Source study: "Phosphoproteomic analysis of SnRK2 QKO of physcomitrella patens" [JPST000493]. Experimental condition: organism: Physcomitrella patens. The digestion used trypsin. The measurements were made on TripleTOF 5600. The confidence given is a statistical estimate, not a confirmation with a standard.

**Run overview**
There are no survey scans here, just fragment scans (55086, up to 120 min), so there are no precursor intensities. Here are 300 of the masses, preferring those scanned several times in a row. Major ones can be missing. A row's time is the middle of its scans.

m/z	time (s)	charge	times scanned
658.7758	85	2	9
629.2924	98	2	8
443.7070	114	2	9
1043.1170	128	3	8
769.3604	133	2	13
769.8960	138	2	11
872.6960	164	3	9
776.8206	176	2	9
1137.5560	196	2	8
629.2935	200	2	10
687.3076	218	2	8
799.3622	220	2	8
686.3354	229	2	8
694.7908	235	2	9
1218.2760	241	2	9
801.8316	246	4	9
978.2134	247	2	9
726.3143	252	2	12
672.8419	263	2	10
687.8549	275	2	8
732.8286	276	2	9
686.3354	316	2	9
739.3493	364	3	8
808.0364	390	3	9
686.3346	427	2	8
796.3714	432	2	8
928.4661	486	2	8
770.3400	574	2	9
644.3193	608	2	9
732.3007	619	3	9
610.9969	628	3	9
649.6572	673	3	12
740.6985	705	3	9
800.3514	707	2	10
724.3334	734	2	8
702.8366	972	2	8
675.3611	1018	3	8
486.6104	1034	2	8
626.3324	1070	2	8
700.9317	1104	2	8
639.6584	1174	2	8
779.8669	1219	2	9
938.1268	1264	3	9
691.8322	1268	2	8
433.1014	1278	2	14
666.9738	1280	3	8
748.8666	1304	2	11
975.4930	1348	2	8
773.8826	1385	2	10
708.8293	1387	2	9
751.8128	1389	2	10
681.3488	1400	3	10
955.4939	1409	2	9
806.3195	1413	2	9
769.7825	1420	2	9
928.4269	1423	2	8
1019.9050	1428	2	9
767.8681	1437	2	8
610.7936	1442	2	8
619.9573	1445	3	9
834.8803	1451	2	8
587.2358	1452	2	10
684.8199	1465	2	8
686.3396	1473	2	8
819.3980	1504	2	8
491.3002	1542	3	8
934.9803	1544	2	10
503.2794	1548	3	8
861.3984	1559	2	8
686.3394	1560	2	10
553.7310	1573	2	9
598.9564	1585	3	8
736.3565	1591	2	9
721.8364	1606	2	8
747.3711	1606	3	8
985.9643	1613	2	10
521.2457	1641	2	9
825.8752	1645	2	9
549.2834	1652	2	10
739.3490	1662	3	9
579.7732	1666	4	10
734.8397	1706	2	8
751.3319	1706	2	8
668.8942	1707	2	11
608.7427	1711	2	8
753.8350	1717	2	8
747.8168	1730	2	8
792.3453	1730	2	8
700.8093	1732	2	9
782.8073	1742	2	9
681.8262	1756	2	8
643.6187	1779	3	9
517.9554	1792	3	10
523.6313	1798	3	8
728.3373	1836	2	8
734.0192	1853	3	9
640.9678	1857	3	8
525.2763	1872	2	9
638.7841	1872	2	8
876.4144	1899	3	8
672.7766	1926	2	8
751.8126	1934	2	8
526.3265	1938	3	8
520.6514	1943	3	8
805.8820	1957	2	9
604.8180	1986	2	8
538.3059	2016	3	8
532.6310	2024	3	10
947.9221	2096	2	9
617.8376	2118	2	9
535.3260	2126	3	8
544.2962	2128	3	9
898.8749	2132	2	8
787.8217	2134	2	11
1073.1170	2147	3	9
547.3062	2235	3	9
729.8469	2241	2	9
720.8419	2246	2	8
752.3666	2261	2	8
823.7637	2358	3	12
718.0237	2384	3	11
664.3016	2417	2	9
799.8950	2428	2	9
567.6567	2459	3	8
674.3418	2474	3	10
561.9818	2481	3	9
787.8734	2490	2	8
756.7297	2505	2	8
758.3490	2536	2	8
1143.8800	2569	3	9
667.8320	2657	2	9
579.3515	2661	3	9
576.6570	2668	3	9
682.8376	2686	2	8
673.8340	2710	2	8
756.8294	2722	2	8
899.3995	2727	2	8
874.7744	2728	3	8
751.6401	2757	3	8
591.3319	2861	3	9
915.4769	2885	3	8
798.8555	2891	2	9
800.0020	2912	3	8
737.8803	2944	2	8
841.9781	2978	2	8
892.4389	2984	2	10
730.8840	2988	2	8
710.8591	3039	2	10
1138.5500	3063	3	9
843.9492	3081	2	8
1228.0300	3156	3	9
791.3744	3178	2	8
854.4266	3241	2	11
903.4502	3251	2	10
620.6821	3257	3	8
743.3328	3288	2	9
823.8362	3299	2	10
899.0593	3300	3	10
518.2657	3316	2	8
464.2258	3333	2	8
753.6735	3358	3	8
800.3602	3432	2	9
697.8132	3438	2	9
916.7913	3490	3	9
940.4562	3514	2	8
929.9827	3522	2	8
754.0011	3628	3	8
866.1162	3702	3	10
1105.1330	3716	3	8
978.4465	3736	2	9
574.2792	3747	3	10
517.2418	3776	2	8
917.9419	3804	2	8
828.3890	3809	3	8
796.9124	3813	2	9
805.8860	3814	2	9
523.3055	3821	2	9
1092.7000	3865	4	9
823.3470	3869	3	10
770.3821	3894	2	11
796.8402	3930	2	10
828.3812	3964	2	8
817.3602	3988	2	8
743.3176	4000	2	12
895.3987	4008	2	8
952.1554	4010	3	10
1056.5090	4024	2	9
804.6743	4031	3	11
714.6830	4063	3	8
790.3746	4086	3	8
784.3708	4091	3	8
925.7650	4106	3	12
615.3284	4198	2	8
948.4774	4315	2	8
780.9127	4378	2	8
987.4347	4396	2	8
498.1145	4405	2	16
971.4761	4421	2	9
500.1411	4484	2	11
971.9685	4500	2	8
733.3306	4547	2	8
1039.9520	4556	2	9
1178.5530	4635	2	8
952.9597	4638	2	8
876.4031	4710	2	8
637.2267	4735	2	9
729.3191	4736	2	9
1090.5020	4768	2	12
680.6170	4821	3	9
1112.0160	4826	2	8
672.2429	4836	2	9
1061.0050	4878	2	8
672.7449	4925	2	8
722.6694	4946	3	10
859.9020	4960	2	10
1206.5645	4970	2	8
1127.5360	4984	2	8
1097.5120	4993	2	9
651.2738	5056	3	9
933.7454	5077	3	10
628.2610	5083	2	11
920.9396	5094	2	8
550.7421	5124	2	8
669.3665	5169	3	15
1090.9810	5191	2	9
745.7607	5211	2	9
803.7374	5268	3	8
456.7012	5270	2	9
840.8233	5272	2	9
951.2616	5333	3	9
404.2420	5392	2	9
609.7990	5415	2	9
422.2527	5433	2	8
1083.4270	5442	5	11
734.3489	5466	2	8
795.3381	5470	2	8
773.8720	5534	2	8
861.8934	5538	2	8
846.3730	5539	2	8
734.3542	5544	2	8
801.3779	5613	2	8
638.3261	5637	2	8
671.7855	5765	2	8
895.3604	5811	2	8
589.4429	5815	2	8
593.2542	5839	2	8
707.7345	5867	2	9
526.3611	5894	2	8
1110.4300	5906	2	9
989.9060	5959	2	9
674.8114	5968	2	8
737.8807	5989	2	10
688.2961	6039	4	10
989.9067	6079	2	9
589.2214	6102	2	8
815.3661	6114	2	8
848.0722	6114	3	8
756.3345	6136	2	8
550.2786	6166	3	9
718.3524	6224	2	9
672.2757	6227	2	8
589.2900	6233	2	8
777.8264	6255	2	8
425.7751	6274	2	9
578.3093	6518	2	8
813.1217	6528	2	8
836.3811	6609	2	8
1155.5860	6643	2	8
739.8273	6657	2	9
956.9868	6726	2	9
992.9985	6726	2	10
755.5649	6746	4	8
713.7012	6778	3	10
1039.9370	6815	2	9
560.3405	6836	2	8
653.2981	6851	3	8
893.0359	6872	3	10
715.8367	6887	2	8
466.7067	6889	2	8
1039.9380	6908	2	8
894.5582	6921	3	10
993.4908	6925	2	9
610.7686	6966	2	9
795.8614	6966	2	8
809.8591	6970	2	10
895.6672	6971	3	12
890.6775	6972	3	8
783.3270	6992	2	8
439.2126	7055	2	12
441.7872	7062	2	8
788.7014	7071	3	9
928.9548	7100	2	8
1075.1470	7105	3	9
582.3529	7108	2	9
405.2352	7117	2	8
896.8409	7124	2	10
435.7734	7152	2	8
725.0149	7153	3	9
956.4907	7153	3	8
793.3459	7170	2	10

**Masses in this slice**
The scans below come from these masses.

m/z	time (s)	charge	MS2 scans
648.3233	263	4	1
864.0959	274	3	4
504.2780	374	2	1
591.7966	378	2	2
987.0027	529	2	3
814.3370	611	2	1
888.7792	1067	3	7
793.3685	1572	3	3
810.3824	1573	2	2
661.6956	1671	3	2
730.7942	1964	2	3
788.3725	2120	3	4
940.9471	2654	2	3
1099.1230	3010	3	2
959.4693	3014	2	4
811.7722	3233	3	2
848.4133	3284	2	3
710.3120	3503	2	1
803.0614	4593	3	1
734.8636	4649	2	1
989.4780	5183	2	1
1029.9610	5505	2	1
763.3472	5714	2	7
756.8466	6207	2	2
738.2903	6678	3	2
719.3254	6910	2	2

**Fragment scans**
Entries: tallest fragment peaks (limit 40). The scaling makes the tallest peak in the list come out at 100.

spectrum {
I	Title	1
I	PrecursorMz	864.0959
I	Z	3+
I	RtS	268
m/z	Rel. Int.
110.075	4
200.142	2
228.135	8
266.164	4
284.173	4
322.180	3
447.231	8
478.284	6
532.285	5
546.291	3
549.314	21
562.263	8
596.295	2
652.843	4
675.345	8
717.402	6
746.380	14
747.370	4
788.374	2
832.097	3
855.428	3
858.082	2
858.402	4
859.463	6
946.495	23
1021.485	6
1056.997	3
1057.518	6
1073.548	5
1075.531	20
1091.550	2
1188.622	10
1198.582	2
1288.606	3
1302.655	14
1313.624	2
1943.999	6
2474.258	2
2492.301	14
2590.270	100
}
Peak assignments: 284.173 (y(2) +HK), 447.231 (y(3) +Y), 562.263 (y(4) +D), 675.345 (y(5) +L), 746.380 (y(6) +A), 859.463 (y(7) +L), 946.495 (y(8) +S), 1075.531 (y(9) +E), 1188.622 (y(10) +L), 1302.655 (y(11) +N), 1021.485 (y(18)^2), 1056.997 (y(19)^2 +A), 228.135 (b(2) +LN), 478.284 (b(4) +IH), 549.314 (b(5) +A), 717.402 (b(7) +PA), 1288.606 (b(12)), 1057.518 (y(9)-18), 1943.999 (y(18)-98), 532.285 (b(5)-17), 1091.550 (b(11)-98), 546.291 (b(11)-98^2), 652.843 (b(13)-98^2), 200.142 (a(2)), 858.082 (precursor-18^3), 2590.270 (precursor)
Potential peptides:
* LNIHAPAFGS[Phospho]TVNLESLALDYHK	likely
* LNIHAPAFGST[Phospho]VNLESLALDYHK	long shot
Localization is not certain.

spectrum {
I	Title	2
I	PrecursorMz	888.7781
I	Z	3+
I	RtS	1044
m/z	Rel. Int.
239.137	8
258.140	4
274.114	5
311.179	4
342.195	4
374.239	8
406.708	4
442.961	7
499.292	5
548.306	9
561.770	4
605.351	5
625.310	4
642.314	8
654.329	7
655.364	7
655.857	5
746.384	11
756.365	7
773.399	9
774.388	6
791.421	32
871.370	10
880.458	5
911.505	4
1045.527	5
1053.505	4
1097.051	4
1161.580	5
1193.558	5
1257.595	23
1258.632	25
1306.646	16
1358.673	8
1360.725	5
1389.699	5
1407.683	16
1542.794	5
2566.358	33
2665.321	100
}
Peak assignments: 374.239 (y(3) +VQK), 746.384 (y(6) +WGE), 1358.673 (y(11)), 1542.794 (y(13) +AL), 561.770 (b(9)^2), 1193.558 (b(10) +A), 1306.646 (b(11) +L), 1407.683 (b(12) +T), 258.140 (y(2)-17), 406.708 (b(7)-98^2), 548.306 (b(10)-98^2), 1389.699 (b(12)-18), 655.364 (b(12)-98^2), 1097.051 (b(19)-98^2)
Potential peptides:
* S[Phospho]VSRRDEVIALTPDWIWGEVQK	likely
* SVS[Phospho]RRDEVIALTPDWIWGEVQK	long shot
Localization is not certain.

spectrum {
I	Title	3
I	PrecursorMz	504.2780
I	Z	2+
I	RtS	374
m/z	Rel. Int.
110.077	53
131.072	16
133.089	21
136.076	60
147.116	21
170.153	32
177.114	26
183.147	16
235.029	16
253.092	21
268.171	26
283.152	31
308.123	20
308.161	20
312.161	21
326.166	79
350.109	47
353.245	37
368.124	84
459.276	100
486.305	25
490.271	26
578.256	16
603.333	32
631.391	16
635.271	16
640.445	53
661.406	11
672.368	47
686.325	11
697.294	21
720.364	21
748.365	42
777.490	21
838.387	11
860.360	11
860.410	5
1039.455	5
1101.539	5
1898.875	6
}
Peak assignments: 147.116 (y(1) +K), 640.445 (y(6)), 777.490 (y(7) +H), 368.124 (b(3) +DDH), 578.256 (b(5) +PL), 635.271 (b(6) +G), 748.365 (b(7) +I), 350.109 (b(3)-18)
Potential peptides:
* DDHPLGILK	near certain

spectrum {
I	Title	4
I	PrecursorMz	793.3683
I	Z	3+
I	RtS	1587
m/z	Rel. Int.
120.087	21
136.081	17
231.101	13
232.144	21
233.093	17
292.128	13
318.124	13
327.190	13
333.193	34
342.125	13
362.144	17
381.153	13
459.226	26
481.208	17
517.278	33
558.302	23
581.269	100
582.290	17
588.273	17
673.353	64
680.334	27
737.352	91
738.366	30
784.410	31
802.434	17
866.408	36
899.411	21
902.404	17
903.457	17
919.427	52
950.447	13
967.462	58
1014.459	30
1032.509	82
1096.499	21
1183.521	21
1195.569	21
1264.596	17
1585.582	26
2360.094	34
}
Peak assignments: 232.144 (y(2) +GR), 333.193 (y(3) +T), 581.269 (y(5) +TM[Oxidation]), 680.334 (y(6) +V), 737.352 (y(7) +G), 866.408 (y(8) +E), 967.462 (y(9) +T), 1096.499 (y(10) +E), 1183.521 (y(11) +S), 459.226 (b(4)), 558.302 (b(5) +V), 919.427 (b(8) +ETM), 1032.509 (b(9) +I), 1195.569 (b(10) +Y), 517.278 (y(5)-64), 903.457 (y(9)-64), 902.404 (y(16)-17^2), 1264.596 (b(11)-18), 588.273 (PDFVE internal)
Potential peptides:
* VPDFVETMIYSETEGVTM[Oxidation]TGR	near certain

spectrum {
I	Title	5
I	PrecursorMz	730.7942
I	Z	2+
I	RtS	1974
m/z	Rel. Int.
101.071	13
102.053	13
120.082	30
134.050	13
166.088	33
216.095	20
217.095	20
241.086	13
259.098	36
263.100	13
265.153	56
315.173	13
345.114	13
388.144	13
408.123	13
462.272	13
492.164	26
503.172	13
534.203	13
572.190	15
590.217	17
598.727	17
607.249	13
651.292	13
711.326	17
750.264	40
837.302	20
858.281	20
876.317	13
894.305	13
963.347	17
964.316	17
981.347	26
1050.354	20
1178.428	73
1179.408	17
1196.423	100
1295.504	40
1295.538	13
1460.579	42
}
Peak assignments: 166.088 (y(1) +F), 265.153 (y(2) +V), 711.326 (y(7)), 750.264 (b(6)), 837.302 (b(7) +S), 894.305 (b(8) +G), 981.347 (b(9) +S), 1196.423 (b(11) +SQ), 1295.504 (b(12) +V), 241.086 (b(2)-18), 388.144 (b(3)-18), 503.172 (b(4)-18), 876.317 (b(8)-18), 963.347 (b(9)-18), 964.316 (b(9)-17), 1050.354 (b(10)-18), 1178.428 (b(11)-18), 1179.408 (b(11)-17), 102.053 (a(1)), 1460.579 (precursor), 263.100 (FD internal), 101.071 (imm(Q)), 120.082 (imm(F))
Potential peptides:
* EEFDNDSGSSQVF	near certain

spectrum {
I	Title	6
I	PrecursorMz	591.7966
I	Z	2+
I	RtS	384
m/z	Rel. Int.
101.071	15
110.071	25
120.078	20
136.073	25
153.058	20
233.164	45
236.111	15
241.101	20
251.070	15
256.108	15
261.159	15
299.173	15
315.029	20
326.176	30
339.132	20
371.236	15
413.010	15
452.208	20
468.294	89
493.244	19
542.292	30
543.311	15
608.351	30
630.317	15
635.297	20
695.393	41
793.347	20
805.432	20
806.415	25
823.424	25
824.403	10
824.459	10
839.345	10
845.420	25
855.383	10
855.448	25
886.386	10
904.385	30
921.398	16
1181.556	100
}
Peak assignments: 371.236 (y(3) +PVR), 468.294 (y(4) +P), 635.297 (y(5) +S[Phospho]), 793.347 (y(7) +SA), 261.159 (b(2) +LF), 608.351 (y(6)-98), 695.393 (y(7)-98), 904.385 (y(8)-17), 452.208 (y(8)-18^2), 233.164 (a(2)), 542.292 (precursor-98^2), 101.071 (imm(Q))
Potential peptides:
* LFQSAS[Phospho]PPVR isolated at M+1	likely

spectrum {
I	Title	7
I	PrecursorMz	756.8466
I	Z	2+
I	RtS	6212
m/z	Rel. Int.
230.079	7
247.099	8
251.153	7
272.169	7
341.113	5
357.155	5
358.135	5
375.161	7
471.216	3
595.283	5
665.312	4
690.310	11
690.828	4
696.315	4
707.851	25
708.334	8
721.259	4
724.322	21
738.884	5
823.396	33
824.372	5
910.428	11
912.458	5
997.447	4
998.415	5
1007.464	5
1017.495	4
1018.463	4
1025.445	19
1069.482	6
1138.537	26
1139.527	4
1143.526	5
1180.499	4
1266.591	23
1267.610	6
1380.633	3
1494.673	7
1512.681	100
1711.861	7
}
Peak assignments: 247.099 (y(2) +NN), 375.161 (y(3) +Q), 690.310 (y(6) +SDL), 251.153 (b(2) +HL), 595.283 (b(5) +SQE), 724.322 (b(6) +E), 823.396 (b(7) +V), 910.428 (b(8) +S), 1025.445 (b(9) +D), 1138.537 (b(10) +L), 1266.591 (b(11) +Q), 1380.633 (b(12) +N), 690.828 (b(12)^2), 230.079 (y(2)-17), 358.135 (y(3)-17), 471.216 (y(4)-17), 1512.681 (precursor)
Potential peptides:
* HLSQEEVSDLQNN	near certain

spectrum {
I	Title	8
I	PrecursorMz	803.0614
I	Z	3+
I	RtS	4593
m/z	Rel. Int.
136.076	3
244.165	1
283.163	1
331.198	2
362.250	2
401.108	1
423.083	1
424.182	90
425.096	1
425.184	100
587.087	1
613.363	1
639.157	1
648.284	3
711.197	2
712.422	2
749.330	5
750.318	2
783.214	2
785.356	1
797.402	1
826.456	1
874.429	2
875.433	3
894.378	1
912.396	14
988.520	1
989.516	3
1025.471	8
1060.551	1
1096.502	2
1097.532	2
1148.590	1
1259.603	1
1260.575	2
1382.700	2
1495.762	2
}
Peak assignments: 244.165 (y(2) +PK), 331.198 (y(3) +S), 648.284 (y(6) +SDD), 749.330 (y(7) +T), 912.396 (y(8) +Y), 1025.471 (y(9) +I), 1096.502 (y(10) +A), 1259.603 (y(11) +Y), 613.363 (b(6)), 712.422 (b(7) +V), 1148.590 (b(11)), 1382.700 (b(13) +YA), 1495.762 (b(14) +I), 894.378 (y(8)-18), 1060.551 (b(10)-17), 136.076 (imm(Y))
Potential peptides:
* KNGSIIVYDSAYAIYTSDDSPK	very likely

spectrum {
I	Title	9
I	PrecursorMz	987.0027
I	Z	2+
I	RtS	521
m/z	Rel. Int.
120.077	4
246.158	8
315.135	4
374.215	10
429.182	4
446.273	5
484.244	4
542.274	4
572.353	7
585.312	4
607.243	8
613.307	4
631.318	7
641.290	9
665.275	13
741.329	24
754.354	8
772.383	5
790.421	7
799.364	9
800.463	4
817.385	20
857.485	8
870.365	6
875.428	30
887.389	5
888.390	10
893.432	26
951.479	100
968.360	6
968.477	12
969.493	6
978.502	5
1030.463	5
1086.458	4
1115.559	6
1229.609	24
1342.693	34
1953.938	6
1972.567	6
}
Peak assignments: 246.158 (y(2) +AR), 572.353 (y(5) +NVI), 800.463 (y(7) +LD), 857.485 (y(8) +G), 1115.559 (y(10) +EE), 1229.609 (y(11) +N), 1342.693 (y(12) +L), 951.479 (y(17)^2), 631.318 (b(6)), 969.493 (y(9)-17), 613.307 (b(6)-18), 978.502 (precursor-17^2)
Potential peptides:
* ASLDMILNEEGLDNVIAR	very likely

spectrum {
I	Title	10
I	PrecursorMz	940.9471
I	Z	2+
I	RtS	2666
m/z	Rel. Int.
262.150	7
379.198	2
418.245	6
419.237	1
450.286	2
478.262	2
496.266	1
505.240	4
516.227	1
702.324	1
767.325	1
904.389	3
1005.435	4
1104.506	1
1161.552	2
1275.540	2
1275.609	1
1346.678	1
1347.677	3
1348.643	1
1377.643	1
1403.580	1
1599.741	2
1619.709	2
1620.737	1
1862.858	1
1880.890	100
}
Peak assignments: 262.150 (y(2) +SR), 505.240 (y(5) +AGD), 767.325 (y(7) +FD), 904.389 (y(8) +H), 1005.435 (y(9) +T), 1104.506 (y(10) +V), 702.324 (y(13)^2 +QNG), 1599.741 (y(15) +PV), 379.198 (b(4)), 478.262 (b(5) +V), 1880.890 (precursor)
Potential peptides:
* [Gln->pyro-Glu]-QGLPVQNGVTHFDAGDSR	near certain

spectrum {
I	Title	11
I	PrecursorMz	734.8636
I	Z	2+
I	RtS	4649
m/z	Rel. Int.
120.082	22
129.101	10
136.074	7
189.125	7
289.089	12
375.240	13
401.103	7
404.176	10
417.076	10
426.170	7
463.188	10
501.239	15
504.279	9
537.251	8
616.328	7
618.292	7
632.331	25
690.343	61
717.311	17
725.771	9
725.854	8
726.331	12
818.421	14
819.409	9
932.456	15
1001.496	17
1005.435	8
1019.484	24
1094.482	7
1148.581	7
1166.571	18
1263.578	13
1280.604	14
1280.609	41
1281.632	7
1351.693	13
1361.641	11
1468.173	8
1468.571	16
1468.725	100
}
Peak assignments: 189.125 (y(2) +VA), 1094.482 (y(10)), 375.240 (b(3) +KFV), 504.279 (b(4) +E), 632.331 (b(6) +GA), 818.421 (b(7) +W), 932.456 (b(8) +N), 1019.484 (b(9) +S), 1166.571 (b(10) +F), 1280.604 (b(11) +N), 690.343 (b(12)^2 +V), 1001.496 (b(9)-18), 501.239 (b(9)-18^2), 1263.578 (b(11)-17), 1361.641 (b(12)-18), 725.854 (precursor-18^2), 1468.725 (precursor), 120.082 (imm(F))
Potential peptides:
* KFVEGAWNSFNVA	near certain

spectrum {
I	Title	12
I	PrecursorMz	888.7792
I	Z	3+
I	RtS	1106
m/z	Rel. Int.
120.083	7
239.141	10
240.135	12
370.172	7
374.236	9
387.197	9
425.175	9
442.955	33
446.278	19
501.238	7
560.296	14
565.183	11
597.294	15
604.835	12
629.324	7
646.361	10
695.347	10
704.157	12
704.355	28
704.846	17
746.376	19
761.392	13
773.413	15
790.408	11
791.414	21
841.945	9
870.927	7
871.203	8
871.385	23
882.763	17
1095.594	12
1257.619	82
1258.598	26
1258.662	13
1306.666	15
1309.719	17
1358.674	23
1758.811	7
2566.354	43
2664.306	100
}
Peak assignments: 374.236 (y(3) +VQK), 560.296 (y(5) +GE), 746.376 (y(6) +W), 1257.619 (y(10)), 629.324 (y(10)^2), 1358.674 (y(11) +T), 597.294 (b(10)^2), 1306.666 (b(11) +L), 704.355 (b(12)^2 +T), 1095.594 (b(10)-98), 604.835 (b(11)-98^2), 1309.719 (b(12)-98), 695.347 (b(12)-18^2), 761.392 (b(14)-98^2), 882.763 (precursor-18^3), 2664.306 (precursor)
Potential peptides:
* S[Phospho]VSRRDEVIALTPDWIWGEVQK	likely
* SVS[Phospho]RRDEVIALTPDWIWGEVQK	long shot
Localization is not certain.

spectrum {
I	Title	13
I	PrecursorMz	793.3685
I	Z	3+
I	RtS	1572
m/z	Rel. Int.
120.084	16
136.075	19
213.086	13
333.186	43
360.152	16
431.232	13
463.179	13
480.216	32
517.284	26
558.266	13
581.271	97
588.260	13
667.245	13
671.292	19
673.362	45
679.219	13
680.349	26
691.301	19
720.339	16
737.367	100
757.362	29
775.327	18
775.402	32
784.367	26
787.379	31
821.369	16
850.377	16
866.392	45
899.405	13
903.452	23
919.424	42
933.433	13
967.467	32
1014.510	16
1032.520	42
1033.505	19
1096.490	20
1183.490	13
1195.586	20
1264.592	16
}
The same precursor as scan 4 and at about the same time. Shared peaks include that scan's b(10), y(3), y(5), y(6), y(7), y(8), y(9) and y(10).
Peak assignments: 333.186 (y(3) +TGR), 480.216 (y(4) +M[Oxidation]), 581.271 (y(5) +T), 680.349 (y(6) +V), 737.367 (y(7) +G), 866.392 (y(8) +E), 967.467 (y(9) +T), 1096.490 (y(10) +E), 919.424 (b(8)), 1032.520 (b(9) +I), 1195.586 (b(10) +Y), 673.362 (y(7)-64), 720.339 (y(7)-17), 903.452 (y(9)-64), 1014.510 (b(9)-18), 1264.592 (b(11)-18), 787.379 (precursor-18^3), 213.086 (PD internal), 120.084 (imm(F)), 136.075 (imm(Y))
Potential peptides:
* VPDFVETMIYSETEGVTM[Oxidation]TGR	near certain

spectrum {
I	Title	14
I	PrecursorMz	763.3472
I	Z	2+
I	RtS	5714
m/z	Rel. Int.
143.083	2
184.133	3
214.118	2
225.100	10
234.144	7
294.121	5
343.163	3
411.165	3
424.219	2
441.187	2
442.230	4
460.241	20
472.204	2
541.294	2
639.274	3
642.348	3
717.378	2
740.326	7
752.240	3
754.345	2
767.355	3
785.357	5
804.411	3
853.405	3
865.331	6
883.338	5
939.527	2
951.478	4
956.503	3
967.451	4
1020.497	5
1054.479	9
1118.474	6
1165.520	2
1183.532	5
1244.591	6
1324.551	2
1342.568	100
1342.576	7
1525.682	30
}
Peak assignments: 411.165 (y(3) +S[Phospho]PK), 639.274 (y(5) +VE), 740.326 (y(6) +T), 853.405 (y(7) +L), 967.451 (y(8) +N), 1054.479 (y(9) +S), 1183.532 (y(10) +E), 143.083 (b(2) +AA), 214.118 (b(3) +A), 343.163 (b(4) +E), 472.204 (b(5) +E), 442.230 (y(4)-98), 541.294 (y(5)-98), 642.348 (y(6)-98), 956.503 (y(9)-98), 1165.520 (y(10)-18), 754.345 (precursor-18^2), 1525.682 (precursor)
Potential peptides:
* AAAEESNLTVES[Phospho]PK	very likely

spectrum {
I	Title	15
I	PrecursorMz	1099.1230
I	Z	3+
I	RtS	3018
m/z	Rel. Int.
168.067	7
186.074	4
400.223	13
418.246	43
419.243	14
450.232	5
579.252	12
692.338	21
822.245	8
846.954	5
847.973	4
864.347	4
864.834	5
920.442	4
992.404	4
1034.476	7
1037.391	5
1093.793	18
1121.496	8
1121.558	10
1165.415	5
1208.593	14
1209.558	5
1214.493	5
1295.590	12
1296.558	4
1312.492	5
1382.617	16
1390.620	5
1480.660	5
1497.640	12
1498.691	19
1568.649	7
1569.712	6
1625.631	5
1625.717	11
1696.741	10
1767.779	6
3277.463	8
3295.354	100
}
Peak assignments: 579.252 (y(5)), 692.338 (y(6) +L), 920.442 (y(8) +DI), 1034.476 (y(9) +N), 1295.590 (y(12) +SSS), 1382.617 (y(13) +S), 1497.640 (y(14) +D), 1625.717 (y(16) +GA), 1696.741 (y(17) +A), 1767.779 (y(18) +A), 1165.415 (b(10)), 1312.492 (b(11) +F), 864.347 (b(16)^2), 1121.496 (y(23)-17^2), 1214.493 (b(11)-98)
Potential peptides:
* S[Phospho]M[Oxidation]QSTKYDGAFDTAAGADSSSSNDILESTDK	toss-up
* SM[Oxidation]QS[Phospho]TKYDGAFDTAAGADSSSSNDILESTDK	long shot
* SM[Oxidation]QST[Phospho]KYDGAFDTAAGADSSSSNDILESTDK	long shot
* SM[Oxidation]QSTKY[Phospho]DGAFDTAAGADSSSSNDILESTDK	long shot
Localization is not certain.

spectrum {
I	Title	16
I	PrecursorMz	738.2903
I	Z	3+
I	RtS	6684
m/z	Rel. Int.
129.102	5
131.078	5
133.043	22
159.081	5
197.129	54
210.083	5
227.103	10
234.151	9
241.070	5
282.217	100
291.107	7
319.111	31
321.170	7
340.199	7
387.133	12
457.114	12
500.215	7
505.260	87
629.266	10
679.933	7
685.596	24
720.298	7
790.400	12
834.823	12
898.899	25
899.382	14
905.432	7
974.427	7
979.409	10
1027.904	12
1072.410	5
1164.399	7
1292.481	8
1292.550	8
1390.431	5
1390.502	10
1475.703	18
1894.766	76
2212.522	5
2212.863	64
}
Peak assignments: 234.151 (y(2) +SK), 505.260 (y(5) +PSS), 790.400 (y(8) +LGD), 905.432 (y(9) +D), 1072.410 (y(10) +S[Phospho]), 834.823 (y(15)^2), 1894.766 (y(17) +PE), 1027.904 (y(18)^2 +C[Carbamidomethyl]), 319.111 (b(3) +SAC[Carbamidomethyl]), 129.102 (y(1)-18), 974.427 (y(10)-98), 898.899 (y(17)-98^2), 291.107 (a(3)), 2212.863 (precursor), 629.266 (PEIC[Carbamidomethyl]E internal), 133.043 (imm(C(cam)))
Potential peptides:
* SAC[Carbamidomethyl]PEIC[Carbamidomethyl]EGHS[Phospho]DLGDPSSSK	very likely

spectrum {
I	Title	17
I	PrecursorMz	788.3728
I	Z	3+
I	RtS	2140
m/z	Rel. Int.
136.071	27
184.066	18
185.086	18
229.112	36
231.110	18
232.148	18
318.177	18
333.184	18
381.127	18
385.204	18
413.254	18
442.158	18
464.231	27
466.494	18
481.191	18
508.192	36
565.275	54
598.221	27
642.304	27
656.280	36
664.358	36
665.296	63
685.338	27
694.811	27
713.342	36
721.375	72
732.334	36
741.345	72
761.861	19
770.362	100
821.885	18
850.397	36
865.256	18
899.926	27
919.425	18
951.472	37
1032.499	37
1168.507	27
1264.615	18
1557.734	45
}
Peak assignments: 333.184 (y(3) +TGR), 464.231 (y(4) +M), 565.275 (y(5) +T), 664.358 (y(6) +V), 721.375 (y(7) +G), 850.397 (y(8) +E), 951.472 (y(9) +T), 919.425 (b(8)), 1032.499 (b(9) +I), 713.342 (y(13)-18^2), 770.362 (b(7)-18), 1264.615 (b(11)-18), 481.191 (YSET internal)
Potential peptides:
* VPDFVETMIYSETEGVTMTGR isolated at M+1	very likely

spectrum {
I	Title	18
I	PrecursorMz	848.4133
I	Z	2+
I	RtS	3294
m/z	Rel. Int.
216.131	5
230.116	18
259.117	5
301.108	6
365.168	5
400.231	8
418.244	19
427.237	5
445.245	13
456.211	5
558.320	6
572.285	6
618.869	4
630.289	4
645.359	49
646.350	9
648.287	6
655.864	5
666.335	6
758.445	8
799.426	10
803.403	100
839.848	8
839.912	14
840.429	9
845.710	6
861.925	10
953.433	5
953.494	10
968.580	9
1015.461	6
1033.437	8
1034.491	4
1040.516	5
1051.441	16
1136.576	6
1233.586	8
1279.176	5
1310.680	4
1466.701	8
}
Peak assignments: 230.116 (y(2) +PN), 445.245 (y(4) +SK), 558.320 (y(5) +I), 645.359 (y(6) +S), 758.445 (y(7) +I), 968.580 (y(9) +PL), 1466.701 (b(14)), 427.237 (y(4)-18), 1310.680 (y(13)-98), 655.864 (y(13)-98^2), 953.494 (b(10)-98), 1040.516 (b(11)-98), 1233.586 (b(12)-18), 799.426 (precursor-98^2), 839.912 (precursor-17^2)
Potential peptides:
* SSLGSES[Phospho]PLISISKPN	toss-up
* SSLGS[Phospho]ESPLISISKPN	long shot
Localization is not certain.

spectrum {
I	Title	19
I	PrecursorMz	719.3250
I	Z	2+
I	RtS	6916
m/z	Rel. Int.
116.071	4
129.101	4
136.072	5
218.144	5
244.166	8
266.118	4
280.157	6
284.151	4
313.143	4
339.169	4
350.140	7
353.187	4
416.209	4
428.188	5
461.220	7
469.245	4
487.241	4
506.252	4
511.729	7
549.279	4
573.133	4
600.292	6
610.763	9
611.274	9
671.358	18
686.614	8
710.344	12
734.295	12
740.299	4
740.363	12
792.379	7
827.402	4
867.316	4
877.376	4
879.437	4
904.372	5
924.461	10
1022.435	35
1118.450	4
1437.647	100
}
Peak assignments: 244.166 (y(2) +PK), 461.220 (y(4) +C[Carbamidomethyl]G), 671.358 (y(6) +PL), 1022.435 (y(9) +PSS[Phospho]), 511.729 (y(9)^2), 416.209 (b(4)), 600.292 (b(6) +PS), 129.101 (y(1)-18), 740.363 (y(7)-98), 827.402 (y(8)-98), 924.461 (y(9)-98), 1118.450 (y(10)-18), 610.763 (y(11)-17^2), 1437.647 (precursor)
Potential peptides:
* LSTNPSS[Phospho]PLC[Carbamidomethyl]GPK	likely
* LSTNPS[Phospho]SPLC[Carbamidomethyl]GPK	long shot
Localization is not certain.

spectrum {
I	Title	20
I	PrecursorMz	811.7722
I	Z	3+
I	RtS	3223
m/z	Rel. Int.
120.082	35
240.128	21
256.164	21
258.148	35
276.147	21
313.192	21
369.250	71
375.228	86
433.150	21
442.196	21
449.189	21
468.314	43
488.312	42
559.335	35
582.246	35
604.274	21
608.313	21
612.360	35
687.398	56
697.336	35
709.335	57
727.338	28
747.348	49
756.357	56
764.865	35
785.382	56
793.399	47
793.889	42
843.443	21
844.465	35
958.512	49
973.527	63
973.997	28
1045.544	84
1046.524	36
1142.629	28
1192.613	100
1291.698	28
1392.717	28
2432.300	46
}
Peak assignments: 375.228 (y(3) +VEK), 488.312 (y(4) +L), 559.335 (y(5) +A), 687.398 (y(6) +Q), 958.512 (y(9) +DGV), 1045.544 (y(10) +S), 1192.613 (y(11) +F), 1291.698 (y(12) +V), 1392.717 (y(13) +T), 256.164 (b(3) +VGV), 369.250 (b(4) +L), 468.314 (b(5) +V), 1142.629 (b(13)), 258.148 (y(2)-18), 120.082 (imm(F))
Potential peptides:
* VGVLVGTGMGGLTVFSDGVQALVEK	near certain

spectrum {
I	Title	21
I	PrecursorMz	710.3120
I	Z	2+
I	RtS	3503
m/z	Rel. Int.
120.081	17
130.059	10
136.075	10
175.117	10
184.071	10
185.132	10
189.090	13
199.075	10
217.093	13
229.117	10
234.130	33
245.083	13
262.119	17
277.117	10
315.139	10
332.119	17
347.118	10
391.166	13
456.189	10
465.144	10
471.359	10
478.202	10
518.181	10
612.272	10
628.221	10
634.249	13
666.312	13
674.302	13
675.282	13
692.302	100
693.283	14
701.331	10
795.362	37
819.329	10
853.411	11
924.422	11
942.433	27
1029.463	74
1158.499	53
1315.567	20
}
Peak assignments: 175.117 (y(1) +R), 666.312 (y(5)), 795.362 (y(6) +E), 942.433 (y(7) +F), 1029.463 (y(8) +S), 1158.499 (y(9) +E), 262.119 (b(2) +NF), 391.166 (b(3) +E), 478.202 (b(4) +S), 924.422 (y(7)-18), 120.081 (imm(F))
Potential peptides:
* NFESFEQFSER	near certain

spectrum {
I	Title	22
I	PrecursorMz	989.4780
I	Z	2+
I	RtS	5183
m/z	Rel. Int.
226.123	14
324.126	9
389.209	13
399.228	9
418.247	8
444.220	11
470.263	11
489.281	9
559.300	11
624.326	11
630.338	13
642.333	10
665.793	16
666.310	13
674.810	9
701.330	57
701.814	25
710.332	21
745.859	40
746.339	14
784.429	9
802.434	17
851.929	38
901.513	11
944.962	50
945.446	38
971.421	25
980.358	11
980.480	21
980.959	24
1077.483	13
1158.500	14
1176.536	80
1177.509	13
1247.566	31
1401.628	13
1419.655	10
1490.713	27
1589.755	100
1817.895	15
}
Peak assignments: 389.209 (y(4)), 559.300 (y(6) +AV), 630.338 (y(7) +A), 802.434 (y(9) +AT), 901.513 (y(10) +V), 1176.536 (b(12)), 1247.566 (b(13) +A), 1419.655 (b(15) +TA), 1490.713 (b(16) +A), 1589.755 (b(17) +V), 1817.895 (b(19) +LD), 470.263 (y(5)-18), 784.429 (y(9)-18), 1158.500 (b(12)-18), 1401.628 (b(15)-18), 980.480 (precursor-18^2), 980.959 (precursor-17^2), 399.228 (AVLD internal)
Potential peptides:
* TASEGGFQNNAVATAAVLDAA	very likely

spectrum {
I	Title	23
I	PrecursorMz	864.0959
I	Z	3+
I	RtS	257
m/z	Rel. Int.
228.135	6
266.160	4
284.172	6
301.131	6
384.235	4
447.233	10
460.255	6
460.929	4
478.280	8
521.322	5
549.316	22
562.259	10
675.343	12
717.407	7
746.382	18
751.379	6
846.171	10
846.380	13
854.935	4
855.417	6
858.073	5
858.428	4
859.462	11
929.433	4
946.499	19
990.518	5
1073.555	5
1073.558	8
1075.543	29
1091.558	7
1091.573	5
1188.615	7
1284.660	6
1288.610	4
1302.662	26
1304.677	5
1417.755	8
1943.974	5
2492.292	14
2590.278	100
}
Peak assignments: 284.172 (y(2) +HK), 447.233 (y(3) +Y), 562.259 (y(4) +D), 675.343 (y(5) +L), 746.382 (y(6) +A), 859.462 (y(7) +L), 946.499 (y(8) +S), 1075.543 (y(9) +E), 1188.615 (y(10) +L), 1302.662 (y(11) +N), 228.135 (b(2) +LN), 478.280 (b(4) +IH), 549.316 (b(5) +A), 717.407 (b(7) +PA), 1288.610 (b(12)), 1284.660 (y(11)-18), 1943.974 (y(18)-98), 266.160 (b(5)-18^2), 990.518 (b(10)-98), 1091.558 (b(11)-98), 1304.677 (b(13)-98), 1417.755 (b(14)-98), 521.322 (a(5)), 858.428 (precursor-17^3), 2590.278 (precursor), 301.131 (YH internal)
Potential peptides:
* LNIHAPAFGS[Phospho]TVNLESLALDYHK	very likely
* LNIHAPAFGST[Phospho]VNLESLALDYHK	long shot
Localization is not certain.

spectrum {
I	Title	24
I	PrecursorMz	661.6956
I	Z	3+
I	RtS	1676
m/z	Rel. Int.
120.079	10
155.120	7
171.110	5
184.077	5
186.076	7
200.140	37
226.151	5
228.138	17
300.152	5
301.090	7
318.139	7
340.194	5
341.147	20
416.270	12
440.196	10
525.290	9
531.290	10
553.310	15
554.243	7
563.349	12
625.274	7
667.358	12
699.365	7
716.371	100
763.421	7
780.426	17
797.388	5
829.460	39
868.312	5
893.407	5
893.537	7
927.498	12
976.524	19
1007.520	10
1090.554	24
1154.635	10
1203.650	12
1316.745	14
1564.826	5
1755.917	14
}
Peak assignments: 416.270 (y(3) +QIR), 531.290 (y(4) +D), 716.371 (y(6) +GQ), 829.460 (y(7) +I), 976.524 (y(8) +F), 1090.554 (y(9) +N), 1203.650 (y(10) +I), 1316.745 (y(11) +L), 1755.917 (y(15)), 228.138 (b(2) +NI), 780.426 (b(7)), 1154.635 (b(10) +INF), 200.140 (a(2)), 341.147 (PEN internal), 120.079 (imm(F))
Potential peptides:
* NIPENVLINFIGQDQIR	near certain

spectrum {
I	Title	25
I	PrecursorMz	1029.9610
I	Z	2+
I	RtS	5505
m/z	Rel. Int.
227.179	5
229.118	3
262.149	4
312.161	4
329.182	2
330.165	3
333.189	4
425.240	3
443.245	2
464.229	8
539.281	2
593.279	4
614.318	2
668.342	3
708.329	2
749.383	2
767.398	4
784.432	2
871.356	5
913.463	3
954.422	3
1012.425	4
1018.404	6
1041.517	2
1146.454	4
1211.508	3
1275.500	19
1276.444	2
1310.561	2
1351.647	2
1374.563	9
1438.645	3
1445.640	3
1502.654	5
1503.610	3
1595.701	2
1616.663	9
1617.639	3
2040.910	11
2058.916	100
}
Peak assignments: 262.149 (y(2) +SR), 333.189 (y(3) +A), 464.229 (y(4) +M), 593.279 (y(5) +E), 871.356 (y(7) +YD), 1018.404 (y(8) +M[Oxidation]), 1146.454 (y(9) +Q), 1275.500 (y(10) +E), 1374.563 (y(11) +V), 1502.654 (y(13) +GA), 1616.663 (y(14) +N), 229.118 (b(2) +DL), 330.165 (b(3) +T), 443.245 (b(4) +L), 614.318 (b(6) +NG), 784.432 (b(8) +AV), 913.463 (b(9) +E), 1041.517 (b(10) +Q), 1595.701 (b(14)), 1211.508 (y(10)-64), 1310.561 (y(11)-64), 312.161 (b(3)-18), 425.240 (b(4)-18), 539.281 (b(5)-18), 767.398 (b(8)-17), 2058.916 (precursor), 329.182 (TLN internal)
Potential peptides:
* DLTLNGAVEQM[Oxidation]YDEMASR	near certain

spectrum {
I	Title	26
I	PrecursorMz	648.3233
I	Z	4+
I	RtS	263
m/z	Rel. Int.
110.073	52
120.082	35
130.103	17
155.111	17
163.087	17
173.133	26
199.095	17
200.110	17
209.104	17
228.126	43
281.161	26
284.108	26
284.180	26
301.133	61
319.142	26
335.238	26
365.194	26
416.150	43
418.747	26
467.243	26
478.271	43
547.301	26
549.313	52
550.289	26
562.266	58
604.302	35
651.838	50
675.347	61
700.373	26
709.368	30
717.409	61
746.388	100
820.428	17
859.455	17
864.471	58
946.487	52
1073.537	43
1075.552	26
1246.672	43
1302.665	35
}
The same neutral mass as scan 23, at another charge and at about the same time. Recurring here: that scan's b(7), y(4), y(5), y(6), y(7), y(8), y(9) and y(11).
Peak assignments: 562.266 (y(4)), 675.347 (y(5) +L), 746.388 (y(6) +A), 859.455 (y(7) +L), 946.487 (y(8) +S), 1075.552 (y(9) +E), 1302.665 (y(11) +NL), 651.838 (y(11)^2), 478.271 (b(4)), 549.313 (b(5) +A), 717.409 (b(7) +PA), 864.471 (b(8) +F), 700.373 (b(7)-17), 209.104 (HA internal), 365.194 (NIH internal), 110.073 (imm(H)), 120.082 (imm(F))
Potential peptides:
* LNIHAPAFGS[Phospho]TVNLESLALDYHK	very likely
* LNIHAPAFGST[Phospho]VNLESLALDYHK	long shot
Localization is not certain.

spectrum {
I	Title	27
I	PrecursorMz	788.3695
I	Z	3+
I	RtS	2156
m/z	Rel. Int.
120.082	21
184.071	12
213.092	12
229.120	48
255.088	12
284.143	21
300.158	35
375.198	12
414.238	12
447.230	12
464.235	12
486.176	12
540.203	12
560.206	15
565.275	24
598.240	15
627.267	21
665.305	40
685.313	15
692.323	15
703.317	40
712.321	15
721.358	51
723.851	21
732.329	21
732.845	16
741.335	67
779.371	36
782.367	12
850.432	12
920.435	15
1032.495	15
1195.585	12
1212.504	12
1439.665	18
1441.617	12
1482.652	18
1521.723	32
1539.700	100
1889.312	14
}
Peak assignments: 464.235 (y(4)), 565.275 (y(5) +T), 721.358 (y(7) +GV), 1032.495 (b(9)), 1195.585 (b(10) +Y), 782.367 (precursor-17^3), 120.082 (imm(F))
Potential peptides:
* VPDFVETMIYSETEGVTMTGR isolated at M+1	likely

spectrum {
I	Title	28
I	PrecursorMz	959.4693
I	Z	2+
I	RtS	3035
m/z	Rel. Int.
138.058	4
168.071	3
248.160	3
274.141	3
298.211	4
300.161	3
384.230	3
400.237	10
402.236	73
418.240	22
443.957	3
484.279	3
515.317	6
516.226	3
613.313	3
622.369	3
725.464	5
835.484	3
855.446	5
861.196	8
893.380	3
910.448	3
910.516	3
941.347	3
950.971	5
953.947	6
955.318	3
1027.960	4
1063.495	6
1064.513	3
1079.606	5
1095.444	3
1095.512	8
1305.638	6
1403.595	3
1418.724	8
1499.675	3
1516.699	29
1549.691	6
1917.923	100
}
Peak assignments: 248.160 (y(2) +TK), 402.236 (y(4) +PG), 515.317 (y(5) +L), 725.464 (y(7) +PL), 1305.638 (y(12)), 1549.691 (y(14) +DE), 298.211 (b(3) +ALL), 484.279 (b(5) +AD), 613.313 (b(6) +E), 1403.595 (b(13)), 1516.699 (b(14) +L), 384.230 (y(4)-18), 1095.512 (b(11)-98), 1418.724 (b(14)-98), 1499.675 (b(14)-17), 950.971 (precursor-17^2), 1917.923 (precursor)
Potential peptides:
* ALLADENQGNS[Phospho]PLLPGTK	very likely

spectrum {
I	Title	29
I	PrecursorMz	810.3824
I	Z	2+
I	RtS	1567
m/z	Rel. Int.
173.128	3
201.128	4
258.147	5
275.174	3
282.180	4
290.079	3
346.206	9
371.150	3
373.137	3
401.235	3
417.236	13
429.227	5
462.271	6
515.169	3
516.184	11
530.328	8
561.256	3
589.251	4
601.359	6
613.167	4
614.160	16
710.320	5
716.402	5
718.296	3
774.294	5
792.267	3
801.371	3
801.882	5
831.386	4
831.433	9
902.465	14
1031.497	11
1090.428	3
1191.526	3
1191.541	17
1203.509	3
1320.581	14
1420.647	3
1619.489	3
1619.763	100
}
Peak assignments: 275.174 (y(2) +QK), 346.206 (y(3) +A), 530.328 (y(5) +LA), 601.359 (y(6) +A), 716.402 (y(7) +D), 831.433 (y(8) +D), 902.465 (y(9) +A), 1031.497 (y(10) +E), 1191.526 (y(11) +C[Carbamidomethyl]), 1320.581 (y(12) +E), 710.320 (y(13)^2 +V), 429.227 (b(4)), 718.296 (b(6) +C[Carbamidomethyl]E), 1090.428 (b(10)), 1203.509 (b(11) +L), 258.147 (y(2)-17), 282.180 (b(3)-18), 173.128 (a(2)), 401.235 (a(4)), 801.371 (precursor-18^2), 801.882 (precursor-17^2)
Potential peptides:
* VTVEC[Carbamidomethyl]EADDALAAQK	near certain

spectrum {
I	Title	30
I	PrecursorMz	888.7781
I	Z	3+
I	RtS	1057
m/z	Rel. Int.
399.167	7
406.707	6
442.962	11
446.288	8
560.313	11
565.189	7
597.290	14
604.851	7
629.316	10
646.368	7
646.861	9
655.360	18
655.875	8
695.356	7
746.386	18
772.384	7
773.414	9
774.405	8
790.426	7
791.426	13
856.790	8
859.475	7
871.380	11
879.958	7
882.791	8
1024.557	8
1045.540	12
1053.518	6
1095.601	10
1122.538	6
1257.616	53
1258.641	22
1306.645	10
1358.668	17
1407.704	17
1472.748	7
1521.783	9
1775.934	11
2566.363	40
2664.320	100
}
Peak assignments: 560.313 (y(5)), 746.386 (y(6) +W), 859.475 (y(7) +I), 1045.540 (y(8) +W), 1257.616 (y(10) +PD), 629.316 (y(10)^2), 1358.668 (y(11) +T), 1122.538 (b(9)), 597.290 (b(10)^2 +A), 1306.645 (b(11) +L), 1407.704 (b(12) +T), 406.707 (b(7)-98^2), 1024.557 (b(9)-98), 1095.601 (b(10)-98), 604.851 (b(11)-98^2), 655.360 (b(12)-98^2), 695.356 (b(12)-18^2), 1521.783 (b(14)-98), 882.791 (precursor-18^3), 2664.320 (precursor), 399.167 (PDW internal)
Potential peptides:
* S[Phospho]VSRRDEVIALTPDWIWGEVQK	toss-up
* SVS[Phospho]RRDEVIALTPDWIWGEVQK	long shot
Localization is not certain.

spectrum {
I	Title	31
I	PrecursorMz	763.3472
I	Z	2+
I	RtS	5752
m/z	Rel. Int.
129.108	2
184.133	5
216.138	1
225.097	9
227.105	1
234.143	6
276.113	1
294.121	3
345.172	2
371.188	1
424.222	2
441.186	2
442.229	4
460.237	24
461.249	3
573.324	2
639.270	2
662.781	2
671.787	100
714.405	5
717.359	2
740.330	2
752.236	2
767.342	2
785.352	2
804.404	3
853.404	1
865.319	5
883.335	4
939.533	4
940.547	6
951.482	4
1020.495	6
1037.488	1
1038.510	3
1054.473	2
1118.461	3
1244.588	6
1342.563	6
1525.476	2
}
The same precursor as scan 14. The peaks in common include scan 14's y(5), y(6), y(7) and y(9).
Peak assignments: 639.270 (y(5)), 740.330 (y(6) +T), 853.404 (y(7) +L), 1054.473 (y(9) +SN), 442.229 (y(4)-98)
Potential peptides:
* AAAEESNLTVES[Phospho]PK	likely
* AAAEESNLT[Phospho]VESPK	long shot
Localization is not certain.

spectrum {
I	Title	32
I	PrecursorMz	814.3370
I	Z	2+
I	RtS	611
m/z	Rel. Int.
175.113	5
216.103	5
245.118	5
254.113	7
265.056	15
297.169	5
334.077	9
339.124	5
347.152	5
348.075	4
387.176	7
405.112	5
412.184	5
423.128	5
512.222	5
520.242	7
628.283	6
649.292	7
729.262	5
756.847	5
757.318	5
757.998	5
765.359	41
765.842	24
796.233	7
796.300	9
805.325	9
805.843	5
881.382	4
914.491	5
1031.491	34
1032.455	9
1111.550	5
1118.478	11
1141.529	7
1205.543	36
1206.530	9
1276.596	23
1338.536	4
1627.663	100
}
Peak assignments: 649.292 (y(5)), 1031.491 (y(9)), 1205.543 (y(11) +SS), 1276.596 (y(12) +A), 265.056 (b(2) +S[Phospho]P), 423.128 (b(4) +SA), 1338.536 (b(13)), 254.113 (b(3)-98), 334.077 (b(3)-18), 405.112 (b(4)-18), 412.184 (b(5)-98), 765.359 (precursor-98^2), 805.325 (precursor-18^2), 1627.663 (precursor)
Potential peptides:
* S[Phospho]PSASSPADVEMVDR	near certain

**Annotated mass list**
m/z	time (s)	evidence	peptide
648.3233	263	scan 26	LNIHAPAFGS[Phospho]TVNLESLALDYHK (site uncertain)
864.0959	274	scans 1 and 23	LNIHAPAFGS[Phospho]TVNLESLALDYHK (site uncertain)
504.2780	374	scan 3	DDHPLGILK
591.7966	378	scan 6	LFQSAS[Phospho]PPVR isolated at M+1 (uncertain)
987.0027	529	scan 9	ASLDMILNEEGLDNVIAR
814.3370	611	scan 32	S[Phospho]PSASSPADVEMVDR
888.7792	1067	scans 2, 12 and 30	S[Phospho]VSRRDEVIALTPDWIWGEVQK (site uncertain)
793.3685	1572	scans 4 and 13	VPDFVETMIYSETEGVTM[Oxidation]TGR
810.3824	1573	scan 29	VTVEC[Carbamidomethyl]EADDALAAQK
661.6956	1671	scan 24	NIPENVLINFIGQDQIR
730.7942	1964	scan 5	EEFDNDSGSSQVF
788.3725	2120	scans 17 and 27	VPDFVETMIYSETEGVTMTGR isolated at M+1
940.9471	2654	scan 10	[Gln->pyro-Glu]-QGLPVQNGVTHFDAGDSR
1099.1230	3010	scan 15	S[Phospho]M[Oxidation]QSTKYDGAFDTAAGADSSSSNDILESTDK (site uncertain)
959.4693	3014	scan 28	ALLADENQGNS[Phospho]PLLPGTK
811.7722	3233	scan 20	VGVLVGTGMGGLTVFSDGVQALVEK
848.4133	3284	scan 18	SSLGSES[Phospho]PLISISKPN (uncertain)
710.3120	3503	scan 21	NFESFEQFSER
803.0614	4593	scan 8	KNGSIIVYDSAYAIYTSDDSPK
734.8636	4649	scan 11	KFVEGAWNSFNVA
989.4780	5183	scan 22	TASEGGFQNNAVATAAVLDAA
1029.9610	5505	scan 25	DLTLNGAVEQM[Oxidation]YDEMASR
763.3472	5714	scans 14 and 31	AAAEESNLTVES[Phospho]PK
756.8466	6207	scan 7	HLSQEEVSDLQNN
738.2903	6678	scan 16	SAC[Carbamidomethyl]PEIC[Carbamidomethyl]EGHS[Phospho]DLGDPSSSK
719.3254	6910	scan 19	LSTNPSS[Phospho]PLC[Carbamidomethyl]GPK (site uncertain)